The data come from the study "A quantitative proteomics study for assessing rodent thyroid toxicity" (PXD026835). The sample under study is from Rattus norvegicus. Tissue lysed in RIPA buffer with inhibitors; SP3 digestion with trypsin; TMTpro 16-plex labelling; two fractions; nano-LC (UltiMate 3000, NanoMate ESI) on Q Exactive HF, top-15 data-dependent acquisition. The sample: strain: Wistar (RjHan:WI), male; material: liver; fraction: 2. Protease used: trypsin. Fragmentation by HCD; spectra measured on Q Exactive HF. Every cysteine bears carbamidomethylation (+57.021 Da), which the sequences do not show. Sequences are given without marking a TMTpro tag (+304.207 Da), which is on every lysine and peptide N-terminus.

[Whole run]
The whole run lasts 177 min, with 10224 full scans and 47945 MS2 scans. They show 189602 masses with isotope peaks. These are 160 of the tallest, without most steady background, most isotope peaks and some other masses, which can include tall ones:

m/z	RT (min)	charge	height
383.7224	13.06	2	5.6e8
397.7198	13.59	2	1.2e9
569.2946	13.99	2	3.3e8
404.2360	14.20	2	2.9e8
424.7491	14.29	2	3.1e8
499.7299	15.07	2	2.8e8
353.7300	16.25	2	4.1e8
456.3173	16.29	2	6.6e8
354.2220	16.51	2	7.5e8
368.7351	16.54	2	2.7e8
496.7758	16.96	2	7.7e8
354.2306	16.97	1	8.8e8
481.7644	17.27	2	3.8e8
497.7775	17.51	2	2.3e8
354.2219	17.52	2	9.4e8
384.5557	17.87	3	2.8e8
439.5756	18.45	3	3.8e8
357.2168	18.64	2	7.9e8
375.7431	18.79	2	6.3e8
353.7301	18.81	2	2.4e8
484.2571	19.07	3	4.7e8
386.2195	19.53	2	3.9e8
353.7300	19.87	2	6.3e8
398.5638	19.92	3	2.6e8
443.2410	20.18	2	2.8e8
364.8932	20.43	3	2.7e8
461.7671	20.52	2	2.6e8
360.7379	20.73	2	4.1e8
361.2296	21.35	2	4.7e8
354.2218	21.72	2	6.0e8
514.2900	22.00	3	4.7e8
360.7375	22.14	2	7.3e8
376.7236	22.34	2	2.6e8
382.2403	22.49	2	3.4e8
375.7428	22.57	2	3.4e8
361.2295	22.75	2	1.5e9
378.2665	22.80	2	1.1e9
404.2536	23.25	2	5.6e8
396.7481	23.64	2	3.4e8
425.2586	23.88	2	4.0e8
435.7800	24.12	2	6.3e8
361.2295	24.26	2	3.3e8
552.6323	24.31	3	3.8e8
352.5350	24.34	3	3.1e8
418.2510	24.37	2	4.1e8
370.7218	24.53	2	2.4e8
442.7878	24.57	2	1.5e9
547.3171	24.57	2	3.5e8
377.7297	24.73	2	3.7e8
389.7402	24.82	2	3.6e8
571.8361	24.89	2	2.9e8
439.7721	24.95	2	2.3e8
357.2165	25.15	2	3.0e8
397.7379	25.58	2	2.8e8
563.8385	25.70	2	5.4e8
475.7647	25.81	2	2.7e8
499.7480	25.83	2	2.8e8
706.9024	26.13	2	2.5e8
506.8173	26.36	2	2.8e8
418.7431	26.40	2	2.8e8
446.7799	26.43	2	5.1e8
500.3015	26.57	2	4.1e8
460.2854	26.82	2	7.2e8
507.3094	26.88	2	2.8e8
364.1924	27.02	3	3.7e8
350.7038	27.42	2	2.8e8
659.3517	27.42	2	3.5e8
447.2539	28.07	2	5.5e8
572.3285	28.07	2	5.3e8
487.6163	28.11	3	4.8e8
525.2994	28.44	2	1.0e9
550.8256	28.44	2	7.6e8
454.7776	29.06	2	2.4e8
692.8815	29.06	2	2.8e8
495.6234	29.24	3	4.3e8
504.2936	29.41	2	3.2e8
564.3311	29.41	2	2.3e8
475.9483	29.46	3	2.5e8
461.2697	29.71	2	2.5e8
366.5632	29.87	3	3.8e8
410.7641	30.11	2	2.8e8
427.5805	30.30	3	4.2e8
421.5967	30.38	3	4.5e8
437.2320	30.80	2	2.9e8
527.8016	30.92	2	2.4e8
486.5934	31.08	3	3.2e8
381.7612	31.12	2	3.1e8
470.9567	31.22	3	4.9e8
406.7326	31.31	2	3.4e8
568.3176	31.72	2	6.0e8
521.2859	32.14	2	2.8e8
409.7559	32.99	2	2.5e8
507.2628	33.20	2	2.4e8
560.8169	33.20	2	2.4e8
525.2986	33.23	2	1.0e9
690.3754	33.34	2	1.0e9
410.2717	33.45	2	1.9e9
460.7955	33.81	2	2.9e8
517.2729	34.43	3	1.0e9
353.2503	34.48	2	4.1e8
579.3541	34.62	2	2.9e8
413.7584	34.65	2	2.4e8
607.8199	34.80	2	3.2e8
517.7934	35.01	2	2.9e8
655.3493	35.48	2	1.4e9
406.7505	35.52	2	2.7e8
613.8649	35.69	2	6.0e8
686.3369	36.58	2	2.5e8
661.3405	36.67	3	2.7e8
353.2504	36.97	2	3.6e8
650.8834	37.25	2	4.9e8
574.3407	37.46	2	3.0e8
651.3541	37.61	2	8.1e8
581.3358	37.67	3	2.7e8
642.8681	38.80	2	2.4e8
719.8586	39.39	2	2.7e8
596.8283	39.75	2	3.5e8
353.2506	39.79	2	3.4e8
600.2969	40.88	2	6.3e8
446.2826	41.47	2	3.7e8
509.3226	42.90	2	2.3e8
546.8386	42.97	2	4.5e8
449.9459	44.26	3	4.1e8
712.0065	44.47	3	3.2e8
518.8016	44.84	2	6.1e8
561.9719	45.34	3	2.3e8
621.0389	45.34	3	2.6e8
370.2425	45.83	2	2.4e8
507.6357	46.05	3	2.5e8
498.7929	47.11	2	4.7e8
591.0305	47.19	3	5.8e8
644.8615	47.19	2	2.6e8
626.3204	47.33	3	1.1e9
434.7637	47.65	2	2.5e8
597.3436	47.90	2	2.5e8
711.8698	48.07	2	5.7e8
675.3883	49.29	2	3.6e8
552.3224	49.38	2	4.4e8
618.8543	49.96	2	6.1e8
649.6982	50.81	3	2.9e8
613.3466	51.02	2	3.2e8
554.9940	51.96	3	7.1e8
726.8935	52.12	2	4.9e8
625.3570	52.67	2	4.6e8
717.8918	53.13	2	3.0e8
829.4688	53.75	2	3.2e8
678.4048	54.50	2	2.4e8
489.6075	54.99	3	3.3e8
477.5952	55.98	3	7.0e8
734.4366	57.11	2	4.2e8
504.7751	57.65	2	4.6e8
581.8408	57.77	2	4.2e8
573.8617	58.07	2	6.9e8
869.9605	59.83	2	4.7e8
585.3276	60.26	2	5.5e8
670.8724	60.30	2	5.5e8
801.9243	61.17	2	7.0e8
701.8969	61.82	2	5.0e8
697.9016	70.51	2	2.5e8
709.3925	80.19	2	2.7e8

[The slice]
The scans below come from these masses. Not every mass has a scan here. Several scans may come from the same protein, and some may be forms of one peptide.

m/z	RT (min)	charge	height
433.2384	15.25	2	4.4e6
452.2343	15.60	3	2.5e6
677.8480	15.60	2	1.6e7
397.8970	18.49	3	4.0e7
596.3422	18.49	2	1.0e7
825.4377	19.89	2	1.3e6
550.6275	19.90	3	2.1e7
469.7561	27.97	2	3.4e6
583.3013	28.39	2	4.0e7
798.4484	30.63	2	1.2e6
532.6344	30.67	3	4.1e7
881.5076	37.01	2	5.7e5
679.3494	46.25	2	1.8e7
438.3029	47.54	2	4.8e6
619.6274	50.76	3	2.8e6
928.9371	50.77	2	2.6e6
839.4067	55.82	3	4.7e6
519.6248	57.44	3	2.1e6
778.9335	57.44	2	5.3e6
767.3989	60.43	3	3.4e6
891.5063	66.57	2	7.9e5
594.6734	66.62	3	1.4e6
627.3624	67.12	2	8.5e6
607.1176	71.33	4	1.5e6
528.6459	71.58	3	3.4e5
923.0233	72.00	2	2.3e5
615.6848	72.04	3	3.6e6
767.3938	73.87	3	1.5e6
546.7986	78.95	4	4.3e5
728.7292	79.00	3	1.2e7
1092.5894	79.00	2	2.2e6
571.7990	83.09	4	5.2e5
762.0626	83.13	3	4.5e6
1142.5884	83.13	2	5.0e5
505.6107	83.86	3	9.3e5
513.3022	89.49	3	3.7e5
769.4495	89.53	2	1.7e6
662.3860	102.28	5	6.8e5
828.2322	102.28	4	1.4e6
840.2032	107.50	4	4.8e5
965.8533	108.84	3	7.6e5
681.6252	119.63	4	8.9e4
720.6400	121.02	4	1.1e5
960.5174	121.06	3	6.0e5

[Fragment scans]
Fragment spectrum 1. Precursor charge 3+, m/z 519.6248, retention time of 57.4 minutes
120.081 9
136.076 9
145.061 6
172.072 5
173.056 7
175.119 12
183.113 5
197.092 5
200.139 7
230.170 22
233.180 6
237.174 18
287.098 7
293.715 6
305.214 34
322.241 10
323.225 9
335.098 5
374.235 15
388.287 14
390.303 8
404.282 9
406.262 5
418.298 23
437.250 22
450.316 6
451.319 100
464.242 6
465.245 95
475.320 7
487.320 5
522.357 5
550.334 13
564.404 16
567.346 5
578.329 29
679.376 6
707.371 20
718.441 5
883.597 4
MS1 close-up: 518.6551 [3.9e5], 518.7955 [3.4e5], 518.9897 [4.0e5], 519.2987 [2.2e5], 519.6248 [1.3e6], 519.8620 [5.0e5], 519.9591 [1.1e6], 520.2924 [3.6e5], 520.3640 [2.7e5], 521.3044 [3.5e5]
Fragment assignments: y1 = 451.319, b1 = 465.245, whole tag = 305.214, b2 = 578.329, a1 = 437.250, b3 = 707.371, y2 = 564.404, a2 = 550.334, internal-N(deam)GN = 287.098, internal-N(deam)G = 173.056, internal-N(deam)G-CO = 145.061, a3 = 679.376, internal-GN = 172.072, y4-NH3 = 718.441
First choice: CLEN(deam)GNLK
Probability correct: 0.85
Alternatives: CLENGN(deam)LK, 0.15
The site of the modification is ambiguous.

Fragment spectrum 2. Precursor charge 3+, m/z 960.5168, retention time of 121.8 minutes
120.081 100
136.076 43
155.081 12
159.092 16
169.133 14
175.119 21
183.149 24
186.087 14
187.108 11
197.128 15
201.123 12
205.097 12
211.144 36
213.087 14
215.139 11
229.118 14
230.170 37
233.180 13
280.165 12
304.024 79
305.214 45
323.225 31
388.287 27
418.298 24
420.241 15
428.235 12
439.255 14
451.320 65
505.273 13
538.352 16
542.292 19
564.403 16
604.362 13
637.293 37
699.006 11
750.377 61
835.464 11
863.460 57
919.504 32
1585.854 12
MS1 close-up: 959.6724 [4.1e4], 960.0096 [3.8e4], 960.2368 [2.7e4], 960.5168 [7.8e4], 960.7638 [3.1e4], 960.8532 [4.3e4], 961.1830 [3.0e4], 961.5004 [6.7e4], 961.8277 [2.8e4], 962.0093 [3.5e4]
Fragment assignments: imm. F = 120.081, b4 = 750.377, b5 = 863.460, whole tag = 305.214, b3 = 637.293, y8 = 919.504, y1 = 175.119, b1 = 420.241, internal-PLVE = 439.255, y4 = 505.273, y14 = 1585.854, a5 = 835.464
First choice: DGCLLFGQVPLVEIDGMLLTQTR
Probability correct: 0.90

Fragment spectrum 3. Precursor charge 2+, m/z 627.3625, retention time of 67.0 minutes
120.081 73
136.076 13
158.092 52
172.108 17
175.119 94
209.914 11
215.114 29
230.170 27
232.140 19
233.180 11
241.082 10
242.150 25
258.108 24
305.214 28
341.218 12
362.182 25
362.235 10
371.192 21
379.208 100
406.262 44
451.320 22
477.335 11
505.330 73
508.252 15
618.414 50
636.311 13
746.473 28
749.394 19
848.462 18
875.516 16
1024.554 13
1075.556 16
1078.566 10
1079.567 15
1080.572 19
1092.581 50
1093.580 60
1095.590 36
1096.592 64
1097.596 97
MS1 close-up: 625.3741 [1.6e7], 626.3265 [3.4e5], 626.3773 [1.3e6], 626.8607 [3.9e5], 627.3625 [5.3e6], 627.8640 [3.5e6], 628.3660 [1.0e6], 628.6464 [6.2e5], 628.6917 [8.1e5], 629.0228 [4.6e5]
Fragment assignments: y3 = 379.208, y1 = 175.119, imm. F = 120.081, b2 = 505.330, y1-NH3 = 158.092, b3 = 618.414, b1 = 406.262, y2-NH3 = 215.114, whole tag = 305.214, b4 = 746.473, internal-LQ = 242.150, y3-NH3 = 362.182, internal-QE = 258.108, internal-LQE = 371.192, y6 = 749.394, y2 = 232.140, y7 = 848.462, b5 = 875.516, y4 = 508.252, y5 = 636.311, internal-VLQ = 341.218, a2 = 477.335
First choice: TVLQEFGR
Probability correct: 0.99

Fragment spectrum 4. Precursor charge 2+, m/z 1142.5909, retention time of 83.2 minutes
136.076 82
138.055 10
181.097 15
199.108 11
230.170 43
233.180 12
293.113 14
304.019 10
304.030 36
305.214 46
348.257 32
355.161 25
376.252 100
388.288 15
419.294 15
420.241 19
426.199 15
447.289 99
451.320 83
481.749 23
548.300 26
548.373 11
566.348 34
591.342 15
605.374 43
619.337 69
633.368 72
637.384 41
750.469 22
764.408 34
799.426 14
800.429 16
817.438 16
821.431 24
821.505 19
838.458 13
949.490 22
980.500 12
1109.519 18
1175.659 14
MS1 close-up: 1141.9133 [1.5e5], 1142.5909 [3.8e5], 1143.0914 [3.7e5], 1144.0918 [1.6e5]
Fragment assignments: b1 = 376.252, b2 = 447.289, y1 = 451.320, b3 = 633.368, whole tag = 305.214, a3 = 605.374, y3 = 637.384, y2 = 566.348, b4 = 764.408, a1 = 348.257, internal-PEQ = 355.161, b5 = 821.431, y4 = 750.469, b6 = 949.490, y5 = 821.505, b7 = 1109.519, a2 = 419.294, internal-PEQA = 426.199, y8 = 1175.659
First choice: AAWMGQCPEQALADK
Probability correct: 0.99

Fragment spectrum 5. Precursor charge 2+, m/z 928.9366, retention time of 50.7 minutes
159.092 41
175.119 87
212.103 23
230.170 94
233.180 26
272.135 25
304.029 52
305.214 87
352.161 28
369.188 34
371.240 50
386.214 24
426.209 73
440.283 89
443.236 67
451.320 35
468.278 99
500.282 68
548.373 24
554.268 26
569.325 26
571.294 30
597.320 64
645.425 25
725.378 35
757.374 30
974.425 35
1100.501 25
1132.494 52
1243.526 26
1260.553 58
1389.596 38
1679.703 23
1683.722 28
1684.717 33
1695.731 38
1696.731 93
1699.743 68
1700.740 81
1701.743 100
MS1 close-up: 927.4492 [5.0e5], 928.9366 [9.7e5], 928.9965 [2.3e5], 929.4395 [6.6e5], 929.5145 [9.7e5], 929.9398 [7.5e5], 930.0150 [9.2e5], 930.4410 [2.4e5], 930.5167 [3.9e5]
Fragment assignments: b1 = 468.278, a1 = 440.283, whole tag = 305.214, y1 = 175.119, y4-NH3 = 426.209, y4 = 443.236, b2 = 597.320, y11 = 1260.553, y10 = 1132.494, imm. W = 159.092, y12 = 1389.596, y8 = 974.425, b3 = 725.378, y3-NH3 = 369.188, y6 = 757.374, y5 = 571.294, y5-NH3 = 554.268, a2 = 569.325, y11-NH3 = 1243.526, y2-NH3 = 272.135, b7 = 1100.501, y3 = 386.214, internal-PN = 212.103
First choice: YEQGTGCWQGPNR
Probability correct: 0.99

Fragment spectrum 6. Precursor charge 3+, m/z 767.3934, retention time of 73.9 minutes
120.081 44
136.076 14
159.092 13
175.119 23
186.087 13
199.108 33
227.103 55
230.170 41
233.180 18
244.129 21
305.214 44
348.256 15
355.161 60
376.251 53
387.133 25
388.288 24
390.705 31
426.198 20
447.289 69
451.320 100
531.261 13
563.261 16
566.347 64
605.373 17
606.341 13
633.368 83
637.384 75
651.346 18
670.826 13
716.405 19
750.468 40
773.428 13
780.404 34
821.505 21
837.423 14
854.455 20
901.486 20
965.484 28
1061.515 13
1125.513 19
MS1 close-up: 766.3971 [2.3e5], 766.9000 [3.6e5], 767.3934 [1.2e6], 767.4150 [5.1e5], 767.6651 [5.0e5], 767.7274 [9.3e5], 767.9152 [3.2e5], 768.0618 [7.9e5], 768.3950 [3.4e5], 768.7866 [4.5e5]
Relative to scan 4, the neutral mass is about 15.99 Da heavier. Recurring here: scan 4's b1, b2, b3, y1, y2, y3, y4 and y5. Moved by the same mass: scan 4's b4 to 780.404, b5 to 837.423, b6 to 965.484, b7 to 1125.513.
Fragment assignments: y1 = 451.320, b3 = 633.368, y3 = 637.384, b2 = 447.289, y2 = 566.347, internal-PEQ = 355.161, internal-PE = 227.103, b1 = 376.251, whole tag = 305.214, y4 = 750.468, b4 = 780.404, internal-PE-CO = 199.108, b6 = 965.484, internal-CPE = 387.133, y5 = 821.505, internal-PEQA = 426.198, b6-CH4SO = 901.486, b7 = 1125.513, b4-CH4SO = 716.405, a3 = 605.373, a1 = 348.256, b5 = 837.423, internal-GQ = 186.087, b5-CH4SO = 773.428, b7-CH4SO = 1061.515, imm. W = 159.092
First choice: AAWM(ox)GQCPEQALADK
Probability correct: 0.99

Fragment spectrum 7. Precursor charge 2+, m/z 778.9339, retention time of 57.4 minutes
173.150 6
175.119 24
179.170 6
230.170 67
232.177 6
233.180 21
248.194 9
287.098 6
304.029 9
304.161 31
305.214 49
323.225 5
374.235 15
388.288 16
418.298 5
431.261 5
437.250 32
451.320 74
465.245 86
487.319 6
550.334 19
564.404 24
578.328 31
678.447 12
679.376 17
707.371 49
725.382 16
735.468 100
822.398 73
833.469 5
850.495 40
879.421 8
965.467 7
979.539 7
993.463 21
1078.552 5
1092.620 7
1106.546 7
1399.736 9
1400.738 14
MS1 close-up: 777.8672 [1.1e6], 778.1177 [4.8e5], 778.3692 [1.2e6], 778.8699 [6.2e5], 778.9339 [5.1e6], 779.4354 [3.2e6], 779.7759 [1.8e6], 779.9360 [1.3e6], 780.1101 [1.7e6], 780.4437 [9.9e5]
The same neutral mass as scan 1, at another charge and at about the same time. Recurring here: that scan's b1, b2, b3, y1 and y2.
Fragment assignments: y4 = 735.468, b1 = 465.245, y1 = 451.320, b4 = 822.398, b3 = 707.371, whole tag = 305.214, y5 = 850.495, a1 = 437.250, b2 = 578.328, y2 = 564.404, b6 = 993.463, a2 = 550.334, a3 = 679.376, y3 = 678.447, b5 = 879.421, b7 = 1106.546, y7 = 1092.620, y6 = 979.539, a6 = 965.467, internal-N(deam)GN = 287.098, y5-NH3 = 833.469, a7 = 1078.552
First choice: CLEN(deam)GNLK
Probability correct: 0.99

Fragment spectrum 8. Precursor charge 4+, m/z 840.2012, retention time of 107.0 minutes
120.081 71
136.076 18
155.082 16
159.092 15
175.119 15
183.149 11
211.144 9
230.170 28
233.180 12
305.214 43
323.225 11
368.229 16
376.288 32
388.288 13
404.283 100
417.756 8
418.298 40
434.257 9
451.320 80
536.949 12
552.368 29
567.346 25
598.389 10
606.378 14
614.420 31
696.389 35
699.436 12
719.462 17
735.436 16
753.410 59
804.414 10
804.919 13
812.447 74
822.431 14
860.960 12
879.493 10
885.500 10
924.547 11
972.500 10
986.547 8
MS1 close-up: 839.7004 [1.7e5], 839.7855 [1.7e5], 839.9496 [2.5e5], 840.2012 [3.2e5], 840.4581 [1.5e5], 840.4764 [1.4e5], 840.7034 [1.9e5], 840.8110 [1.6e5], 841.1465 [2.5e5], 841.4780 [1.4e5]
Fragment assignments: y1 = 451.320, imm. F = 120.081, whole tag = 305.214, b1 = 418.298, y2 = 552.368, b4 = 719.462, b3 = 606.378, b12(2+) iso1 = 804.919, y3 = 699.436, b13(2+) = 860.960, b5 = 879.493, b12(2+) = 804.414, y5 = 885.500, y6 = 986.547
First choice: LSTICPGHVHSNIFQNFITGEFTK via the M+2 peak
Probability correct: 0.90

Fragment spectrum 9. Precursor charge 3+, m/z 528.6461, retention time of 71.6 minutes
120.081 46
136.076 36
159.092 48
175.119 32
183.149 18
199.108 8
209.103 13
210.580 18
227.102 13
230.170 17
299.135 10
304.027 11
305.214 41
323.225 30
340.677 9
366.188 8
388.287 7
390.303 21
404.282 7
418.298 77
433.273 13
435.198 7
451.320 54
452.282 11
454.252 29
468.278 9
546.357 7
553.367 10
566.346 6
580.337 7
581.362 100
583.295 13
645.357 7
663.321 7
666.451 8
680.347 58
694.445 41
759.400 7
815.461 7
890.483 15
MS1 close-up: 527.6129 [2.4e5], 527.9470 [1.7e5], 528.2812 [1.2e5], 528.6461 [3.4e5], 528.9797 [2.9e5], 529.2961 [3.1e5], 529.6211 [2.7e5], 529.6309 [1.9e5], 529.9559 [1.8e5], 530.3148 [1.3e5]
Fragment assignments: b2 = 581.362, b1 = 418.298, y6 = 680.347, b3 = 694.445, whole tag = 305.214, imm. Y = 136.076, y1 = 175.119, y4 = 454.252, a1 = 390.303, y8 = 890.483, internal-AH = 209.103, y5 = 583.295, internal-PE = 227.102, a2 = 553.367, y6(2+) = 340.677, y3-NH3 = 366.188, a3 = 666.451, internal-PE-CO = 199.108, y6-NH3 = 663.321, internal-PEAH = 435.198
First choice: IYIPLPEAHAR
Probability correct: 0.99

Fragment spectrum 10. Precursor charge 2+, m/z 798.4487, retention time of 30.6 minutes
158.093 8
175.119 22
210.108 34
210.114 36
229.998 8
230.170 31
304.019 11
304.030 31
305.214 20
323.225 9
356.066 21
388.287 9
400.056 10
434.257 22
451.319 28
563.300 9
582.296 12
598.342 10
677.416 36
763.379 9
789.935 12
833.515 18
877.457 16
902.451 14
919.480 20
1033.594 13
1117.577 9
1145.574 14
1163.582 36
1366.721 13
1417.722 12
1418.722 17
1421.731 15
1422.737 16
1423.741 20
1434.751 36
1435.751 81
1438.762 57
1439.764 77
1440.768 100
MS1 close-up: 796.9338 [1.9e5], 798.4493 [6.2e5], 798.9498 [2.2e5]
Fragment assignments: y3 = 677.416, y1 = 451.319, b1 = 434.257, b5 = 919.480, whole tag = 305.214, y4 = 833.515, b7 = 1145.574, b5-NH3 = 902.451, y6 = 1033.594, prec-NH3(2+) = 789.935, a7 = 1117.577, b4 = 763.379, b2 = 563.300
First choice: EEAERPEK
Probability correct: 0.99

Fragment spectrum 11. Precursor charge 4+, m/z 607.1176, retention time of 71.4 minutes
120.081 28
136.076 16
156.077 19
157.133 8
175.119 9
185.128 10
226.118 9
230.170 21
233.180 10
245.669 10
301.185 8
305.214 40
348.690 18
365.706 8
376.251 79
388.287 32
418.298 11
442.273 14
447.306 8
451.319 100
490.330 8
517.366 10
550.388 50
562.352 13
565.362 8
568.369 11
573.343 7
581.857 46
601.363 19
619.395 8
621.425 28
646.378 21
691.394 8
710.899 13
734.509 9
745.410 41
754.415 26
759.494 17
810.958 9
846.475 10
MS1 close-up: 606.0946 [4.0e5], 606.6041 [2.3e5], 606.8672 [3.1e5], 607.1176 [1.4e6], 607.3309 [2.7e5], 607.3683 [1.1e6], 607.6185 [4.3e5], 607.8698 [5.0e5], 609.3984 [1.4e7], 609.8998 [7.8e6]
Fragment assignments: y1 = 451.319, b1 = 376.251, y2 = 550.388, b5(2+) = 581.857, b8-H2O(2+) = 745.410, whole tag = 305.214, y3 = 621.425, b8(2+) = 754.415, b6(2+) = 646.378, b3 = 601.363, internal-EK = 562.352, b7(2+) = 710.899, b10(2+) = 846.475, internal-LA = 185.128, b9(2+) = 810.958, internal-PQ = 226.118, y4 = 734.509, internal-LA-CO = 157.133, internal-EKE = 691.394, b5-NH3(2+) = 573.343
First choice: APQEKEESLALAVK
Probability correct: 0.99

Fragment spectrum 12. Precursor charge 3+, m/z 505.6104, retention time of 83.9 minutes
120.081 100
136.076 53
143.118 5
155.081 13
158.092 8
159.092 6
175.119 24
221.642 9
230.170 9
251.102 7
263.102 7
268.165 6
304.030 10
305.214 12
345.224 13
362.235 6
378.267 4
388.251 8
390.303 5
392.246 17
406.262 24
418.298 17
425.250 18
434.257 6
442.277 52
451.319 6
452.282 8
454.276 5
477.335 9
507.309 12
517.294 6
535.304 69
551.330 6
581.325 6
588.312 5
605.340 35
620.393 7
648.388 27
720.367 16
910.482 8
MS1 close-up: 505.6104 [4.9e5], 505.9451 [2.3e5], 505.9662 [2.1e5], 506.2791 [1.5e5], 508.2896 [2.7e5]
Fragment assignments: imm. F = 120.081, b2 = 535.304, imm. Y = 136.076, y4 = 442.277, y5 = 605.340, b3 = 648.388, b1 = 406.262, y1 = 175.119, y4-NH3 = 425.250, y6 = 720.367, y3 = 345.224, internal-PG = 155.081, whole tag = 305.214, a2 = 507.309, y4(2+) = 221.642, b5 = 910.482, y1-NH3 = 158.092, a3 = 620.393, internal-FD = 263.102, b2-H2O = 517.294, internal-PGI = 268.165, y5-NH3 = 588.312, a1 = 378.267
First choice: TELFDYPGIR
Probability correct: 0.99

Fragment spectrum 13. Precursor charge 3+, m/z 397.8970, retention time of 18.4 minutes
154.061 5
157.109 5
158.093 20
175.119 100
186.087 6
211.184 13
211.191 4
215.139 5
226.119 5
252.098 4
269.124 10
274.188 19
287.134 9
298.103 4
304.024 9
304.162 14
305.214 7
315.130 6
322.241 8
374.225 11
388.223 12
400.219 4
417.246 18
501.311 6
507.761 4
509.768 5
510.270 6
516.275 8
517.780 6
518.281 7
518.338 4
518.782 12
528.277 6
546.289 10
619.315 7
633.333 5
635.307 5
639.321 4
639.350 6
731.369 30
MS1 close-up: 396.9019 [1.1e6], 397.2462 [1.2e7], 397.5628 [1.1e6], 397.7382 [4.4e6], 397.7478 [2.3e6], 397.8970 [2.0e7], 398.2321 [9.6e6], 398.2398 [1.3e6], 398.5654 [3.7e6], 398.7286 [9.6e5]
Fragment assignments: y1 = 175.119, y6 = 731.369, y1-NH3 = 158.093, y3 = 417.246, y2 = 304.162, b4(2+) = 388.223, y4 = 546.289, y2-NH3 = 287.134, whole tag = 305.214, internal-GQE = 315.130, internal-GQ = 186.087, b2-NH3 = 501.311, y4-H2O = 528.277, y1-H2O = 157.109, y3-NH3 = 400.219, b2 = 518.338
First choice: RGQELER
Probability correct: 0.99

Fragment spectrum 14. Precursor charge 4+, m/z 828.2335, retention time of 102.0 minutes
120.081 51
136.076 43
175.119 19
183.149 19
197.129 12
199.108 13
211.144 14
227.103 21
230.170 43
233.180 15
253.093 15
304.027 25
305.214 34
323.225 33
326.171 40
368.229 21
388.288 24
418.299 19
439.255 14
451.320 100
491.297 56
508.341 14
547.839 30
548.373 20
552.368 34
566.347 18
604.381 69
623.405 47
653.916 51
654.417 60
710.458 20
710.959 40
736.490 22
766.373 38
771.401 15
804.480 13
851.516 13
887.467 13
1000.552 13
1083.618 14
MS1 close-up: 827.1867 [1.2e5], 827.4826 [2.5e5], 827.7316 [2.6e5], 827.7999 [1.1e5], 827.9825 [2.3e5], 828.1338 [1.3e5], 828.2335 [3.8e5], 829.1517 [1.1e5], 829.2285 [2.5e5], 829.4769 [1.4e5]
Fragment assignments: y1 = 451.320, b5(2+) = 604.381, b6(2+) iso1 = 654.417, b3(2+) = 491.297, b6(2+) = 653.916, y3 = 623.405, internal-PLD = 326.171, b7(2+) iso1 = 710.959, y2 = 552.368, whole tag = 305.214, b4(2+) = 547.839, y4 = 736.490, b7(2+) = 710.458, internal-LPLD = 439.255, y14-NH3(2+) = 887.467, y5 = 851.516
First choice: EKDILVLPLDLADTSSHDIATK via the M+3 peak
Probability correct: 0.90

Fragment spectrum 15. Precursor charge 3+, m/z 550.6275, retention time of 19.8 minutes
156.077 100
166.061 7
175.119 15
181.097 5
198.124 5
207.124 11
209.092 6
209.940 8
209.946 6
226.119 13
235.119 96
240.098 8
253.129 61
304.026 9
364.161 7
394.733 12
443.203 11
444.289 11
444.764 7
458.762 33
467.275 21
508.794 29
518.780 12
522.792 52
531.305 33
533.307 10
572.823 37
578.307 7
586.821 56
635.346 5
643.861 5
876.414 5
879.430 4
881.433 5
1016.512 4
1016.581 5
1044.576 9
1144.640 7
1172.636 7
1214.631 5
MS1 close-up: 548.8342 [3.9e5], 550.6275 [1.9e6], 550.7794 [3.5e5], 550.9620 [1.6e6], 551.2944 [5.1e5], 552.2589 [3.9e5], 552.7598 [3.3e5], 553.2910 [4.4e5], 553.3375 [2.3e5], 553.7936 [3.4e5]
Fragment assignments: y1 = 156.077, y2-H2O = 235.119, y2 = 253.129, b7(2+) = 586.821, b6(2+) = 522.792, b5(2+) = 458.762, internal-QP = 226.119, b4(2+) = 394.733, b6 = 1044.576, y3-NH3 = 364.161, b7-NH3(2+) = 578.307, a7 = 1144.640, b7 = 1172.636, internal-QP-CO = 198.124, a6 = 1016.581, b8(2+) = 635.346
First choice: RPTEQQQPQPH
Probability correct: 0.99

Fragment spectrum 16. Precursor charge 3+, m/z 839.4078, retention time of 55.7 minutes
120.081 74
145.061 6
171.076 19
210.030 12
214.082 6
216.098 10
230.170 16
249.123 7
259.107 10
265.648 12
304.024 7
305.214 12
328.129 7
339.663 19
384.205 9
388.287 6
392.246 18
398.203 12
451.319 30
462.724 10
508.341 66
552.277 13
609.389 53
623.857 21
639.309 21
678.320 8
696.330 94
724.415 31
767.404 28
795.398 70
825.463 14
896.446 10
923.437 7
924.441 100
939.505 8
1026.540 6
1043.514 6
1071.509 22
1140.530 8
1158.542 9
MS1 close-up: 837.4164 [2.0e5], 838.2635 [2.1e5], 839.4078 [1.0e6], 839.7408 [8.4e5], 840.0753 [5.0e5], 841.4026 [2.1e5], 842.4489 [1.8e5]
Fragment assignments: b6 = 924.441, b4 = 696.330, imm. F = 120.081, b5 = 795.398, y2 = 508.341, y3 = 609.389, y4 = 724.415, y1 = 451.319, a5 = 767.404, b7 = 1071.509, b3 = 639.309, b1 = 392.246, y5 = 825.463, b2 = 552.277, whole tag = 305.214, internal-NT = 216.098, a6 = 896.446, b8 = 1158.542, y6 = 939.505, b4-H2O = 678.320, b8-H2O = 1140.530, a7 = 1043.514, y7 = 1026.540, internal-SG = 145.061
First choice: SCSGVEFSTSGSSNTDTGK
Probability correct: 0.99

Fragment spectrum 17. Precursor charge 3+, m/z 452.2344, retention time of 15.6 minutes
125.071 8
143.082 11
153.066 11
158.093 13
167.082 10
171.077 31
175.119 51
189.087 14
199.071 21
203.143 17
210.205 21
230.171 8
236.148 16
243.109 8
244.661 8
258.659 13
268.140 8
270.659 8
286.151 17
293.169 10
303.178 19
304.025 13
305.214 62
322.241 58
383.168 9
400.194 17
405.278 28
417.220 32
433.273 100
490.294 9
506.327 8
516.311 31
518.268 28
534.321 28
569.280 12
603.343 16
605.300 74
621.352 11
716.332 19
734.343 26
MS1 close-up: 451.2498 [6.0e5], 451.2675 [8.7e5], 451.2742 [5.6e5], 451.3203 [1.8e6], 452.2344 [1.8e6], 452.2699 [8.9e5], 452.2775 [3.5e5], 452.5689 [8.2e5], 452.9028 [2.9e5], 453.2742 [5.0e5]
Fragment assignments: b1 = 433.273, y5 = 605.300, whole tag = 305.214, y1 = 175.119, y3 = 417.220, b2-H2O = 516.311, internal-TS-H2O = 171.077, a1 = 405.278, b2 = 534.321, y4 = 518.268, y6 = 734.343, y6-H2O = 716.332, y2 = 303.178, y2-NH3 = 286.151, y3-NH3 = 400.194, b3-H2O = 603.343, internal-TS = 189.087, y1-NH3 = 158.093, b3 = 621.352, internal-NQ = 243.109, a2 = 506.327
First choice: QTSESTNQR
Probability correct: 0.99

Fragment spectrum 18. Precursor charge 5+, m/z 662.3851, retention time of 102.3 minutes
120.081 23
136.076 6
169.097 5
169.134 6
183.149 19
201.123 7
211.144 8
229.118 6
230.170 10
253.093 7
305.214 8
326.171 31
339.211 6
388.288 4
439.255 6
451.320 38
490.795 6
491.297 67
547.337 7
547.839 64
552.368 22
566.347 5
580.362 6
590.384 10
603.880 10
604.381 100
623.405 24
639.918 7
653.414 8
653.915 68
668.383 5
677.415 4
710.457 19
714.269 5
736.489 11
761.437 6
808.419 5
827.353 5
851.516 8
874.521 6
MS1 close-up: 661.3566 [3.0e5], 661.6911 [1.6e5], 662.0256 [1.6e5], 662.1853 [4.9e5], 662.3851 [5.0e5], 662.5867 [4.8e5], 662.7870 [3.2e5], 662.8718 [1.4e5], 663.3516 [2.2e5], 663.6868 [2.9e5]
Fragment assignments: b5(2+) = 604.381, b6(2+) = 653.915, b3(2+) = 491.297, b4(2+) = 547.839, y1 = 451.320, internal-PLD = 326.171, y3 = 623.405, y2 = 552.368, internal-LP-CO = 183.149, b7(2+) = 710.457, y4 = 736.489, internal-LP = 211.144, y5 = 851.516, whole tag = 305.214, internal-HD = 253.093, internal-DI-CO = 201.123, internal-LPLD = 439.255, internal-DI = 229.118
First choice: EKDILVLPLDLADTSSHDIATK via the M+1 peak
Probability correct: 0.90

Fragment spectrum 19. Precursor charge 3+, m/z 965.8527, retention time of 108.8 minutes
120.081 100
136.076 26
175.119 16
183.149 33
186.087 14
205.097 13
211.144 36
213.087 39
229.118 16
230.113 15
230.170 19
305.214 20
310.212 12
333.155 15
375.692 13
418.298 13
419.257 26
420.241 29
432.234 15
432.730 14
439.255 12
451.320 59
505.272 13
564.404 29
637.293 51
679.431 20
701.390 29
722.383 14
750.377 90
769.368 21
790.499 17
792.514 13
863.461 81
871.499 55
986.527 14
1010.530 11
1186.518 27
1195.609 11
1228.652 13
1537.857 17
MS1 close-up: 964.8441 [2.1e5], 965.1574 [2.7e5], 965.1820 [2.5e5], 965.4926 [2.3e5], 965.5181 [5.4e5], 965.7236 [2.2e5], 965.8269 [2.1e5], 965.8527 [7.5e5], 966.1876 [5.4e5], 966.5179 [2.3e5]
Compared with scan 2, the neutral mass is about 16.01 Da heavier. Recurring here: scan 2's b1, b3, b4, b5, y1 and y4.
Fragment assignments: imm. F = 120.081, b4 = 750.377, b5 = 863.461, y8-CH4SO = 871.499, b3 = 637.293, b1 = 420.241, whole tag = 305.214, y14-CH4SO = 1537.857, y1 = 175.119, internal-FGQ = 333.155, y9-CH4SO = 986.527, a4 = 722.383, y11-CH4SO = 1228.652, y4 = 505.272, internal-PLVE = 439.255, internal-VPL = 310.212, b8 = 1195.609, b6 = 1010.530
First choice: DGCLLFGQVPLVEIDGM(ox)LLTQTR
Probability correct: 0.90

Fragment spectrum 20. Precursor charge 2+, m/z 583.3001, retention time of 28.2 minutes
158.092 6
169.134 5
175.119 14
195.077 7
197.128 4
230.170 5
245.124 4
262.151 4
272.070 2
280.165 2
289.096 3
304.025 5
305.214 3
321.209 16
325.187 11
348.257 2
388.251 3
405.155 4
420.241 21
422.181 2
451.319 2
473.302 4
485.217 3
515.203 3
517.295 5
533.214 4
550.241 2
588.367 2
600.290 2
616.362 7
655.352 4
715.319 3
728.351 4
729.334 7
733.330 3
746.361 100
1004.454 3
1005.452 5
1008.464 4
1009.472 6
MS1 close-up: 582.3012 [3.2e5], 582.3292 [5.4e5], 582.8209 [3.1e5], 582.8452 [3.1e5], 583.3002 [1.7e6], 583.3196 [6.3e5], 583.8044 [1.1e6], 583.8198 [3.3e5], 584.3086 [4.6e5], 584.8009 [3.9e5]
Fragment assignments: y6 = 746.361, b1 = 420.241, y1 = 175.119, internal-PVQ = 325.187, b3 = 616.362, y6-NH3 = 729.334, y1-NH3 = 158.092, internal-PV-CO = 169.134, b2 = 517.295, y3-NH3 = 405.155, y4-NH3 = 533.214, internal-PV = 197.128, y6-H2O = 728.351, y2-NH3 = 245.124, y2 = 262.151, whole tag = 305.214, internal-QC = 289.096, internal-PVQC = 485.217, y3 = 422.181, a3 = 588.367, y4 = 550.241
First choice: DPVQCSR
Probability correct: 0.99

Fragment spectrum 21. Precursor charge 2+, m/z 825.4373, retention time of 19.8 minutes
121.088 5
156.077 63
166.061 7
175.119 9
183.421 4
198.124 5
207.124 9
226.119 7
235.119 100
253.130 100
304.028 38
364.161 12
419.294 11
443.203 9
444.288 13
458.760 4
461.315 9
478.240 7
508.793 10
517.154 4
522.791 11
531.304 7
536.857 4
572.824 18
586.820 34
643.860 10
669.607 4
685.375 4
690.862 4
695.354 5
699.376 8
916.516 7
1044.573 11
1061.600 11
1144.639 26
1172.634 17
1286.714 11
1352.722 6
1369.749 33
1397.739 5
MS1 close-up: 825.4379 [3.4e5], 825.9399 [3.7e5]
Same neutral mass as scan 15, in a different charge state and at about the same time. The peaks in common include scan 15's b5(2+), b6, b6(2+), b7, b7(2+), y1 and y2.
Fragment assignments: y2 = 253.130, y2-H2O = 235.119, y1 = 156.077, b7(2+) = 586.820, a9 = 1369.749, a7 = 1144.639, b7 = 1172.634, y3-NH3 = 364.161, b6 = 1044.573, b6(2+) = 522.791, b1 = 461.315, b9(2+) = 699.376, y4 = 478.240, internal-QP = 226.119, b5 = 916.516, internal-QP-CO = 198.124, b9 = 1397.739, b5(2+) = 458.760, b9-NH3(2+) = 690.862
First choice: RPTEQQQPQPH
Probability correct: 0.99

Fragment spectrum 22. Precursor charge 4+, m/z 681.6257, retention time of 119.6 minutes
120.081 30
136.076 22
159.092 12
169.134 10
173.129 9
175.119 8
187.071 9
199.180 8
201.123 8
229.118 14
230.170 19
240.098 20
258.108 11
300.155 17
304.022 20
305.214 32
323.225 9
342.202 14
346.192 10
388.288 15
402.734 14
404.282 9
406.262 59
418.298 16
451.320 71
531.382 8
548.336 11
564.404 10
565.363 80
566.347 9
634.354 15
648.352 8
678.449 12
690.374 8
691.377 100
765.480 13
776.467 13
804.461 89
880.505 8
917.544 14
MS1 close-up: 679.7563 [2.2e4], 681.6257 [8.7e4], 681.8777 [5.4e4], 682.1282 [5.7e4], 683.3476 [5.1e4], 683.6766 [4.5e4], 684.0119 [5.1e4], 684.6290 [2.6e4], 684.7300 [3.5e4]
Fragment assignments: b4 = 691.377, b5 = 804.461, y2 = 565.363, y1 = 451.320, b1 = 406.262, whole tag = 305.214, internal-EQ-H2O = 240.098, internal-LDA = 300.155, b3 = 634.354, internal-LD = 229.118, b6 = 917.544, internal-ILD = 342.202, y4 = 765.480, a5 = 776.467, y3 = 678.449, internal-EQ = 258.108, y2-NH3 = 548.336, internal-SI-CO = 173.129, internal-DA = 187.071, y5 = 880.505, internal-SI = 201.123
First choice: TPMGIILDALEQQEDSINK
Probability correct: 0.99

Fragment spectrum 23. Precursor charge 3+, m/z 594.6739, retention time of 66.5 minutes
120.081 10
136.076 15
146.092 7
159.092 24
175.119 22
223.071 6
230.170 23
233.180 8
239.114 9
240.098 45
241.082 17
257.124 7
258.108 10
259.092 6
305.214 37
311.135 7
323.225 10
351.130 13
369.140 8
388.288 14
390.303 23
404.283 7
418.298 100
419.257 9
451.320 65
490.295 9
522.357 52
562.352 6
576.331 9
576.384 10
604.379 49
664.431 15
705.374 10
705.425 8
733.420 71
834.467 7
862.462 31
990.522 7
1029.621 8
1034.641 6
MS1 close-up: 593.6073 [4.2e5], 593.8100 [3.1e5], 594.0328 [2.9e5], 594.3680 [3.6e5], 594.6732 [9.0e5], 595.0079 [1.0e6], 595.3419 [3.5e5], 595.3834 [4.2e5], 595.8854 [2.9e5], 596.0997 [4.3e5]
Fragment assignments: b1 = 418.298, b3 = 733.420, y1 = 451.320, y2 = 522.357, b2 = 604.379, internal-EQ-H2O = 240.098, whole tag = 305.214, b4 = 862.462, imm. W = 159.092, a1 = 390.303, internal-EE-H2O = 241.082, y4 = 664.431, internal-EQ = 258.108, a2 = 576.384, a3 = 705.425, b5 = 990.522, internal-QQ = 257.124, a4 = 834.467, internal-EE = 259.092
First choice: LWEEQQAAAK
Probability correct: 0.99

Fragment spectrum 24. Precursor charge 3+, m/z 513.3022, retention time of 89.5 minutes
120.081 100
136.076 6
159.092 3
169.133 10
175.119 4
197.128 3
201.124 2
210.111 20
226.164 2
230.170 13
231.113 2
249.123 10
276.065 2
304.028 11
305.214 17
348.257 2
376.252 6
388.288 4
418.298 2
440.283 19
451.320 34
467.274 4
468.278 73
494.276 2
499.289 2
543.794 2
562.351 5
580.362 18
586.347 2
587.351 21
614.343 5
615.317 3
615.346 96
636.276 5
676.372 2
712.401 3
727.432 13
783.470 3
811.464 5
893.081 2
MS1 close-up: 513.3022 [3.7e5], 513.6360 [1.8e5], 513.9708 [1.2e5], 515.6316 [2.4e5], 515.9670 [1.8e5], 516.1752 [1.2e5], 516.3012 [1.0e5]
Fragment assignments: imm. F = 120.081, b2 = 615.346, b1 = 468.278, y1 = 451.320, a2 = 587.351, a1 = 440.283, y2 = 580.362, whole tag = 305.214, y3 = 727.432, internal-PV-CO = 169.133, imm. Y = 136.076, b4 = 811.464, y2-H2O = 562.351, b3 = 712.401, internal-PV = 197.128, a4 = 783.470, y1(2+) = 226.164
First choice: YFPVFEK
Probability correct: 0.99

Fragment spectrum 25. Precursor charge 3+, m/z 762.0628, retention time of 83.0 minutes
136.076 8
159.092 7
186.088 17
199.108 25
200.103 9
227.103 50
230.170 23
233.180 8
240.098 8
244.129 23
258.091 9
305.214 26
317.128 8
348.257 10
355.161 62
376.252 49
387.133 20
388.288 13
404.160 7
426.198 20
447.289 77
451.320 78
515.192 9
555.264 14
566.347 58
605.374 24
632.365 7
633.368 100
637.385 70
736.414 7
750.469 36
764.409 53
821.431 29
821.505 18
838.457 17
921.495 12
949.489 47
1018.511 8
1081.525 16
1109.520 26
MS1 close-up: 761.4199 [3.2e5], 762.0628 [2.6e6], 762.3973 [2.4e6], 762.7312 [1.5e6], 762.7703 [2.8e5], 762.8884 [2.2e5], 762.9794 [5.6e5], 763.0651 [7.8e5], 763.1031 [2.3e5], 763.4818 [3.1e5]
The same neutral mass as scan 4, at another charge and at about the same time. The peaks in common include scan 4's b5, b6, b7, y1, y2, y3, y4 and y5.
Fragment assignments: b3 = 633.368, y1 = 451.320, b2 = 447.289, y3 = 637.385, internal-PEQ = 355.161, y2 = 566.347, b4 = 764.409, internal-PE = 227.103, b1 = 376.252, b6 = 949.489, y4 = 750.469, b5 = 821.431, whole tag = 305.214, b7 = 1109.520, internal-PE-CO = 199.108, a3 = 605.374, internal-CPE = 387.133, internal-PEQA = 426.198, y5 = 821.505, internal-GQ = 186.088, a7 = 1081.525, a6 = 921.495, a1 = 348.257, internal-QA = 200.103, internal-QCPE = 515.192, internal-CP = 258.091, internal-MGQ = 317.128, a4 = 736.414, imm. W = 159.092
First choice: AAWMGQCPEQALADK
Probability correct: 0.99

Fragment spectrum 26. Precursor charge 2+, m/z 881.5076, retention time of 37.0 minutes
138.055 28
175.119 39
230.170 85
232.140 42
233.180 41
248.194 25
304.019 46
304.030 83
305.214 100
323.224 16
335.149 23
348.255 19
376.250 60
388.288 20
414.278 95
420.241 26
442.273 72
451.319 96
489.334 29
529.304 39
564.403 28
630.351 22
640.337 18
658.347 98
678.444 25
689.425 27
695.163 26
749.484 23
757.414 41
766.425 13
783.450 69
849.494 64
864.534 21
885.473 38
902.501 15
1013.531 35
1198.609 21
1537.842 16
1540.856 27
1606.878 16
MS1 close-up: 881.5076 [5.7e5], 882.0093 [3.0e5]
Fragment assignments: whole tag = 305.214, b3 = 658.347, y1 = 451.319, a1 = 414.278, b1 = 442.273, b4 = 757.414, b2 = 529.304, b5 = 885.473, b6 = 1013.531, y2 = 564.403, y3 = 678.444, y4 = 749.484, a3 = 630.351, b8 = 1198.609, b3-H2O = 640.337
First choice: HSEVQQANLK
Probability correct: 0.99

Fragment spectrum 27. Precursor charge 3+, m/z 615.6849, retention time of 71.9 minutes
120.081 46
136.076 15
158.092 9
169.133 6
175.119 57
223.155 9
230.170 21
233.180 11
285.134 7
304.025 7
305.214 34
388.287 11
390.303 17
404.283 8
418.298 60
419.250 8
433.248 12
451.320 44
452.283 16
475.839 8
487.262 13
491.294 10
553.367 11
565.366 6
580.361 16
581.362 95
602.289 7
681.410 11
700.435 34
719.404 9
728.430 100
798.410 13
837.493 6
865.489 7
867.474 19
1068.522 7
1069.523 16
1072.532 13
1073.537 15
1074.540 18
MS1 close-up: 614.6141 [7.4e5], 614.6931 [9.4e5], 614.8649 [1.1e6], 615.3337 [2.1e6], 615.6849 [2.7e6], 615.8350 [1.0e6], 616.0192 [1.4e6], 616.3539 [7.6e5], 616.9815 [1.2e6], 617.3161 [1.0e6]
Fragment assignments: b3 = 728.430, b2 = 581.362, b1 = 418.298, imm. F = 120.081, y1 = 451.320, a3 = 700.435, whole tag = 305.214, y5 = 867.474, a1 = 390.303, y2 = 580.361, imm. Y = 136.076, b4(2+) = 433.248, y3 = 681.410, a2 = 553.367, b4 = 865.489, internal-FH = 285.134, a4 = 837.493
First choice: LYFHIGETEK
Probability correct: 0.99

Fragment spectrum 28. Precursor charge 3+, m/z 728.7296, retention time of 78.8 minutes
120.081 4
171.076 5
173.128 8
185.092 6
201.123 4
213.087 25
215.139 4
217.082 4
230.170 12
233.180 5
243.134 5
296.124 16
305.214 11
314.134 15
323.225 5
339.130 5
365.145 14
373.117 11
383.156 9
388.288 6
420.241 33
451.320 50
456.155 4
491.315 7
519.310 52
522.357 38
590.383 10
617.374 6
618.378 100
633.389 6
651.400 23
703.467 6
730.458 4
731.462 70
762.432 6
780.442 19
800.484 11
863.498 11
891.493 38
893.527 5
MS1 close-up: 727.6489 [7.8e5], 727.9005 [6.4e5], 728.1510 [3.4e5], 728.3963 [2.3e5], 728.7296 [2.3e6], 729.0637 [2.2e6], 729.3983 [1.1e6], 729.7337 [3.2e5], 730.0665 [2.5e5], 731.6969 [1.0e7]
Fragment assignments: b3 = 618.378, b4 = 731.462, b2 = 519.310, y1 = 451.320, b5 = 891.493, y2 = 522.357, b1 = 420.241, internal-PD = 213.087, y3 = 651.400, y4 = 780.442, internal-PDT-H2O = 296.124, internal-PDT = 314.134, internal-CPD = 373.117, whole tag = 305.214, a5 = 863.498, a3 = 590.383, internal-SL-CO = 173.128, a2 = 491.315, a4 = 703.467, y4-H2O = 762.432, internal-PD-CO = 185.092, y3-H2O = 633.389, internal-LE = 243.134, y5 = 893.527, internal-DT = 217.082, internal-LE-CO = 215.139, internal-SL = 201.123
First choice: DVVICPDTSLEEAK
Probability correct: 0.99

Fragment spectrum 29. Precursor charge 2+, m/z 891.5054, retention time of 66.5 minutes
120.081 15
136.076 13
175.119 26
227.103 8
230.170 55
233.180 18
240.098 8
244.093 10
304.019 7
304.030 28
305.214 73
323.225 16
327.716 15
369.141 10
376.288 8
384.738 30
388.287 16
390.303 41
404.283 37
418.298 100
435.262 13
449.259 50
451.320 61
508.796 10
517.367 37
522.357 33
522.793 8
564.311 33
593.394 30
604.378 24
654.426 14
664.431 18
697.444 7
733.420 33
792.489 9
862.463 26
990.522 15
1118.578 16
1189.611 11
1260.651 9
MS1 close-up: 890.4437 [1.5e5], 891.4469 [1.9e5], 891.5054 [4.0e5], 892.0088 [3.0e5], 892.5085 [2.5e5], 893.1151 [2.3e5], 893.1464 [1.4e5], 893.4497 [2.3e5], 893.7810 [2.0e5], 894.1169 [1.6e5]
The same neutral mass as scan 23, at another charge and at about the same time. Shared peaks include scan 23's b1, b2, b3, b4, b5, y1, y2 and y4.
Fragment assignments: b1 = 418.298, whole tag = 305.214, y1 = 451.320, a1 = 390.303, b3 = 733.420, y2 = 522.357, y3 = 593.394, b4 = 862.463, b2 = 604.378, y4 = 664.431, b6 = 1118.578, b5 = 990.522, b7 = 1189.611, y5 = 792.489, b8 = 1260.651
First choice: LWEEQQAAAK
Probability correct: 0.99

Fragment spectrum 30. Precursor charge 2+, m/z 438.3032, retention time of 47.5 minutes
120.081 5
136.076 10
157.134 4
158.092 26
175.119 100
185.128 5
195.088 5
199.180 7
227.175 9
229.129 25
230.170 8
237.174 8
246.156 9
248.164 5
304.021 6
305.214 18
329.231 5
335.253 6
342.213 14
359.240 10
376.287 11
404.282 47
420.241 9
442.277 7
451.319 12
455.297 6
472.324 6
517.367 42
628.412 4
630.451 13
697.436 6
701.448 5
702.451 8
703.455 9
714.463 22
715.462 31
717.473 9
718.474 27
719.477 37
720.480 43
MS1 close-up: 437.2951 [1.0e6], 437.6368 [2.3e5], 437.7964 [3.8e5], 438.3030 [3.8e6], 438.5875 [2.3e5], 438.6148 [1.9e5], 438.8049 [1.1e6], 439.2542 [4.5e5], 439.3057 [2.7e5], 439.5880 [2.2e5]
Fragment assignments: none
First choice: no reliable match

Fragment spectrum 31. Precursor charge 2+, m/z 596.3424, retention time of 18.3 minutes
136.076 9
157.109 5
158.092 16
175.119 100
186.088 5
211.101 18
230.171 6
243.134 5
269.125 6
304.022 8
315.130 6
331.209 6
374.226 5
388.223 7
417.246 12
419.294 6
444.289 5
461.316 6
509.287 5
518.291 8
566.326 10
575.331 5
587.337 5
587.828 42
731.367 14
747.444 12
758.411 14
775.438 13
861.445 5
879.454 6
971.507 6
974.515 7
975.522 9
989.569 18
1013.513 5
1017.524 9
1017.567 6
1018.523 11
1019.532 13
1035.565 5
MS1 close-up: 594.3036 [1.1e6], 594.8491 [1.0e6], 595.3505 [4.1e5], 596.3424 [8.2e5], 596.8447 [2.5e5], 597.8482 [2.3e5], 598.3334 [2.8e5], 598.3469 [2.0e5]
Same neutral mass as scan 13, at another charge and at about the same time. The peaks in common include scan 13's b4(2+), y1, y3 and y6.
Fragment assignments: y1 = 175.119, prec-NH3(2+) = 587.828, a6 = 989.569, y1-NH3 = 158.092, b4-NH3 = 758.411, y6 = 731.367, b4 = 775.438, y3 = 417.246, a4 = 747.444, b4(2+) = 388.223, b1 = 461.316, b6 = 1017.567, internal-GQE = 315.130, y1-H2O = 157.109, prec-H2O(2+) = 587.337, internal-GQ = 186.088, internal-EL = 243.134, b6(2+) = 509.287
First choice: RGQELER
Probability correct: 0.75

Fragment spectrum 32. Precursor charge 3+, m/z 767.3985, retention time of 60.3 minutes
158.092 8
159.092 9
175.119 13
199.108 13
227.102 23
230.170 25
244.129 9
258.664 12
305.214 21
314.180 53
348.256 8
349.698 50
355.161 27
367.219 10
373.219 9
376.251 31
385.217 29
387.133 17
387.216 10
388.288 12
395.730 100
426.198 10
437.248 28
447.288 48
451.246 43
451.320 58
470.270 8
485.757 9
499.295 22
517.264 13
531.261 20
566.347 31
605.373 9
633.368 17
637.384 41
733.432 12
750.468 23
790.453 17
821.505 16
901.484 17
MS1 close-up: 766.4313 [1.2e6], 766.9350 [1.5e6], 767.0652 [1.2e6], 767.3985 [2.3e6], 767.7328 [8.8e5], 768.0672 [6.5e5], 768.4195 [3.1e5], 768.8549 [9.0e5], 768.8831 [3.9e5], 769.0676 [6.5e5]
The same precursor as scan 6, but 14 min earlier. Shared peaks include that scan's b1, b2, b3, y1, y2, y3, y4 and y5.
Fragment assignments: y1 = 451.320, b2 = 447.288, y3 = 637.384, y2 = 566.347, b1 = 376.251, internal-PEQ = 355.161, y4 = 750.468, whole tag = 305.214, b6-CH4SO = 901.484, internal-CPE = 387.133, b3 = 633.368, y5 = 821.505, internal-PEQA = 426.198, a3 = 605.373, imm. W = 159.092, a1 = 348.256
First choice: AAWM(ox)GQCPEQALADK
Probability correct: 0.90

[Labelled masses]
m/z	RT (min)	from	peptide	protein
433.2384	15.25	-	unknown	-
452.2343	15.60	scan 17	QTSESTNQR	Tmed9
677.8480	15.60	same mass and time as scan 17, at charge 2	QTSESTNQR	Tmed9
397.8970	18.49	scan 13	RGQELER	Dehydrogenase/reductase SDR family member 7-like (M0R4N4)
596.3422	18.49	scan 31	RGQELER (uncertain)	Dehydrogenase/reductase SDR family member 7-like (M0R4N4), if the peptide is right
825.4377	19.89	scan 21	RPTEQQQPQPH	Lasp1
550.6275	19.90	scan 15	RPTEQQQPQPH	Lasp1
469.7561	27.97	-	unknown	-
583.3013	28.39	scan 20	DPVQCSR	Park7
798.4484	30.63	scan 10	EEAERPEK	Prkcsh
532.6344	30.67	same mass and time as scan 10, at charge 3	EEAERPEK	Prkcsh
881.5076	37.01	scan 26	HSEVQQANLK	Copb2
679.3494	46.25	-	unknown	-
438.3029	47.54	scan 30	unknown	-
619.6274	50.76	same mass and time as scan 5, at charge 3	YEQGTGCWQGPNR	Prkcsh
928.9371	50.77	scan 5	YEQGTGCWQGPNR	Prkcsh
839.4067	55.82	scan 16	SCSGVEFSTSGSSNTDTGK	Vdac2
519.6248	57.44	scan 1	CLEN(deam)GNLK (site uncertain)	Dehydrogenase/reductase SDR family member 7-like (M0R4N4)
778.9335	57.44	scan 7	CLEN(deam)GNLK	Dehydrogenase/reductase SDR family member 7-like (M0R4N4)
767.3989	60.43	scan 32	AAWM(ox)GQCPEQALADK	Dehydrogenase/reductase SDR family member 7-like (M0R4N4)
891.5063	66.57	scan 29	LWEEQQAAAK	Prkcsh
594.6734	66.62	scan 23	LWEEQQAAAK	Prkcsh
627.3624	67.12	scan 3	TVLQEFGR	Dehydrogenase/reductase SDR family member 7-like (M0R4N4)
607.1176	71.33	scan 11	APQEKEESLALAVK	Gsta4
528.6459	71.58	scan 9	IYIPLPEAHAR	Vps4b
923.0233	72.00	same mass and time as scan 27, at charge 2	LYFHIGETEK	Tmed9
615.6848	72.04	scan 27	LYFHIGETEK	Tmed9
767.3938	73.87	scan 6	AAWM(ox)GQCPEQALADK	Dehydrogenase/reductase SDR family member 7-like (M0R4N4)
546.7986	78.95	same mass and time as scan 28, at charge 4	DVVICPDTSLEEAK	Park7
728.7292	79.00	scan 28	DVVICPDTSLEEAK	Park7
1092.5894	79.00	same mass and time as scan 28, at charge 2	DVVICPDTSLEEAK	Park7
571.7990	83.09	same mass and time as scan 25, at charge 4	AAWMGQCPEQALADK	Dehydrogenase/reductase SDR family member 7-like (M0R4N4)
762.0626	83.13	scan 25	AAWMGQCPEQALADK	Dehydrogenase/reductase SDR family member 7-like (M0R4N4)
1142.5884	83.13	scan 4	AAWMGQCPEQALADK	Dehydrogenase/reductase SDR family member 7-like (M0R4N4)
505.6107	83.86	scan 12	TELFDYPGIR	Dehydrogenase/reductase SDR family member 7-like (M0R4N4)
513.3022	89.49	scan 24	YFPVFEK	Gsta4
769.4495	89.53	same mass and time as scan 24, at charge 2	YFPVFEK	Gsta4
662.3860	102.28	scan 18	EKDILVLPLDLADTSSHDIATK via the M+1 peak	Dehydrogenase/reductase SDR family member 7-like (M0R4N4)
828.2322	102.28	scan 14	EKDILVLPLDLADTSSHDIATK via the M+3 peak	Dehydrogenase/reductase SDR family member 7-like (M0R4N4)
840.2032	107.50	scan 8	LSTICPGHVHSNIFQNFITGEFTK via the M+2 peak	Dehydrogenase/reductase SDR family member 7-like (M0R4N4)
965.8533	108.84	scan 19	DGCLLFGQVPLVEIDGM(ox)LLTQTR	Gsta4
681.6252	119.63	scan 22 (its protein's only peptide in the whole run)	TPMGIILDALEQQEDSINK	Arl6ip5 (rests on one peptide)
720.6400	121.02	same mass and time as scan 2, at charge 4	DGCLLFGQVPLVEIDGMLLTQTR	Gsta4
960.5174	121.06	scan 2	DGCLLFGQVPLVEIDGMLLTQTR	Gsta4

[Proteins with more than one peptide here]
- Scans 1, 3, 4, 6, 7, 8, 12, 13, 14, 18, 25 and 32: 7 peptides of Dehydrogenase/reductase SDR family member 7-like (LOC120093108, M0R4N4). These scans cover residues 36-50, 82-88, 93-130 and 218-251 of its 324 residues. Scan 31 may belong here too.
- Scans 2, 11, 19 and 24: 3 peptides of Glutathione S-transferase alpha-4 (Gsta4, P14942). These scans cover residues 47-69, 113-126 and 132-138 of its 222 residues.
- Scans 5, 10, 23 and 29: 3 peptides of Glucosidase 2 subunit beta (Prkcsh, F7EM53). These scans cover residues 180-187, 196-205 and 462-474 of its 525 residues.
- Scans 17 and 27: 2 peptides of Transmembrane emp24 domain-containing protein 9 (Tmed9, Q5I0E7). These scans cover residues 38-47 and 194-202 of its 235 residues.
- Scans 20 and 28: 2 peptides of Parkinson disease protein 7 homolog (Park7, O88767). These scans cover residues 42-62 of its 189 residues.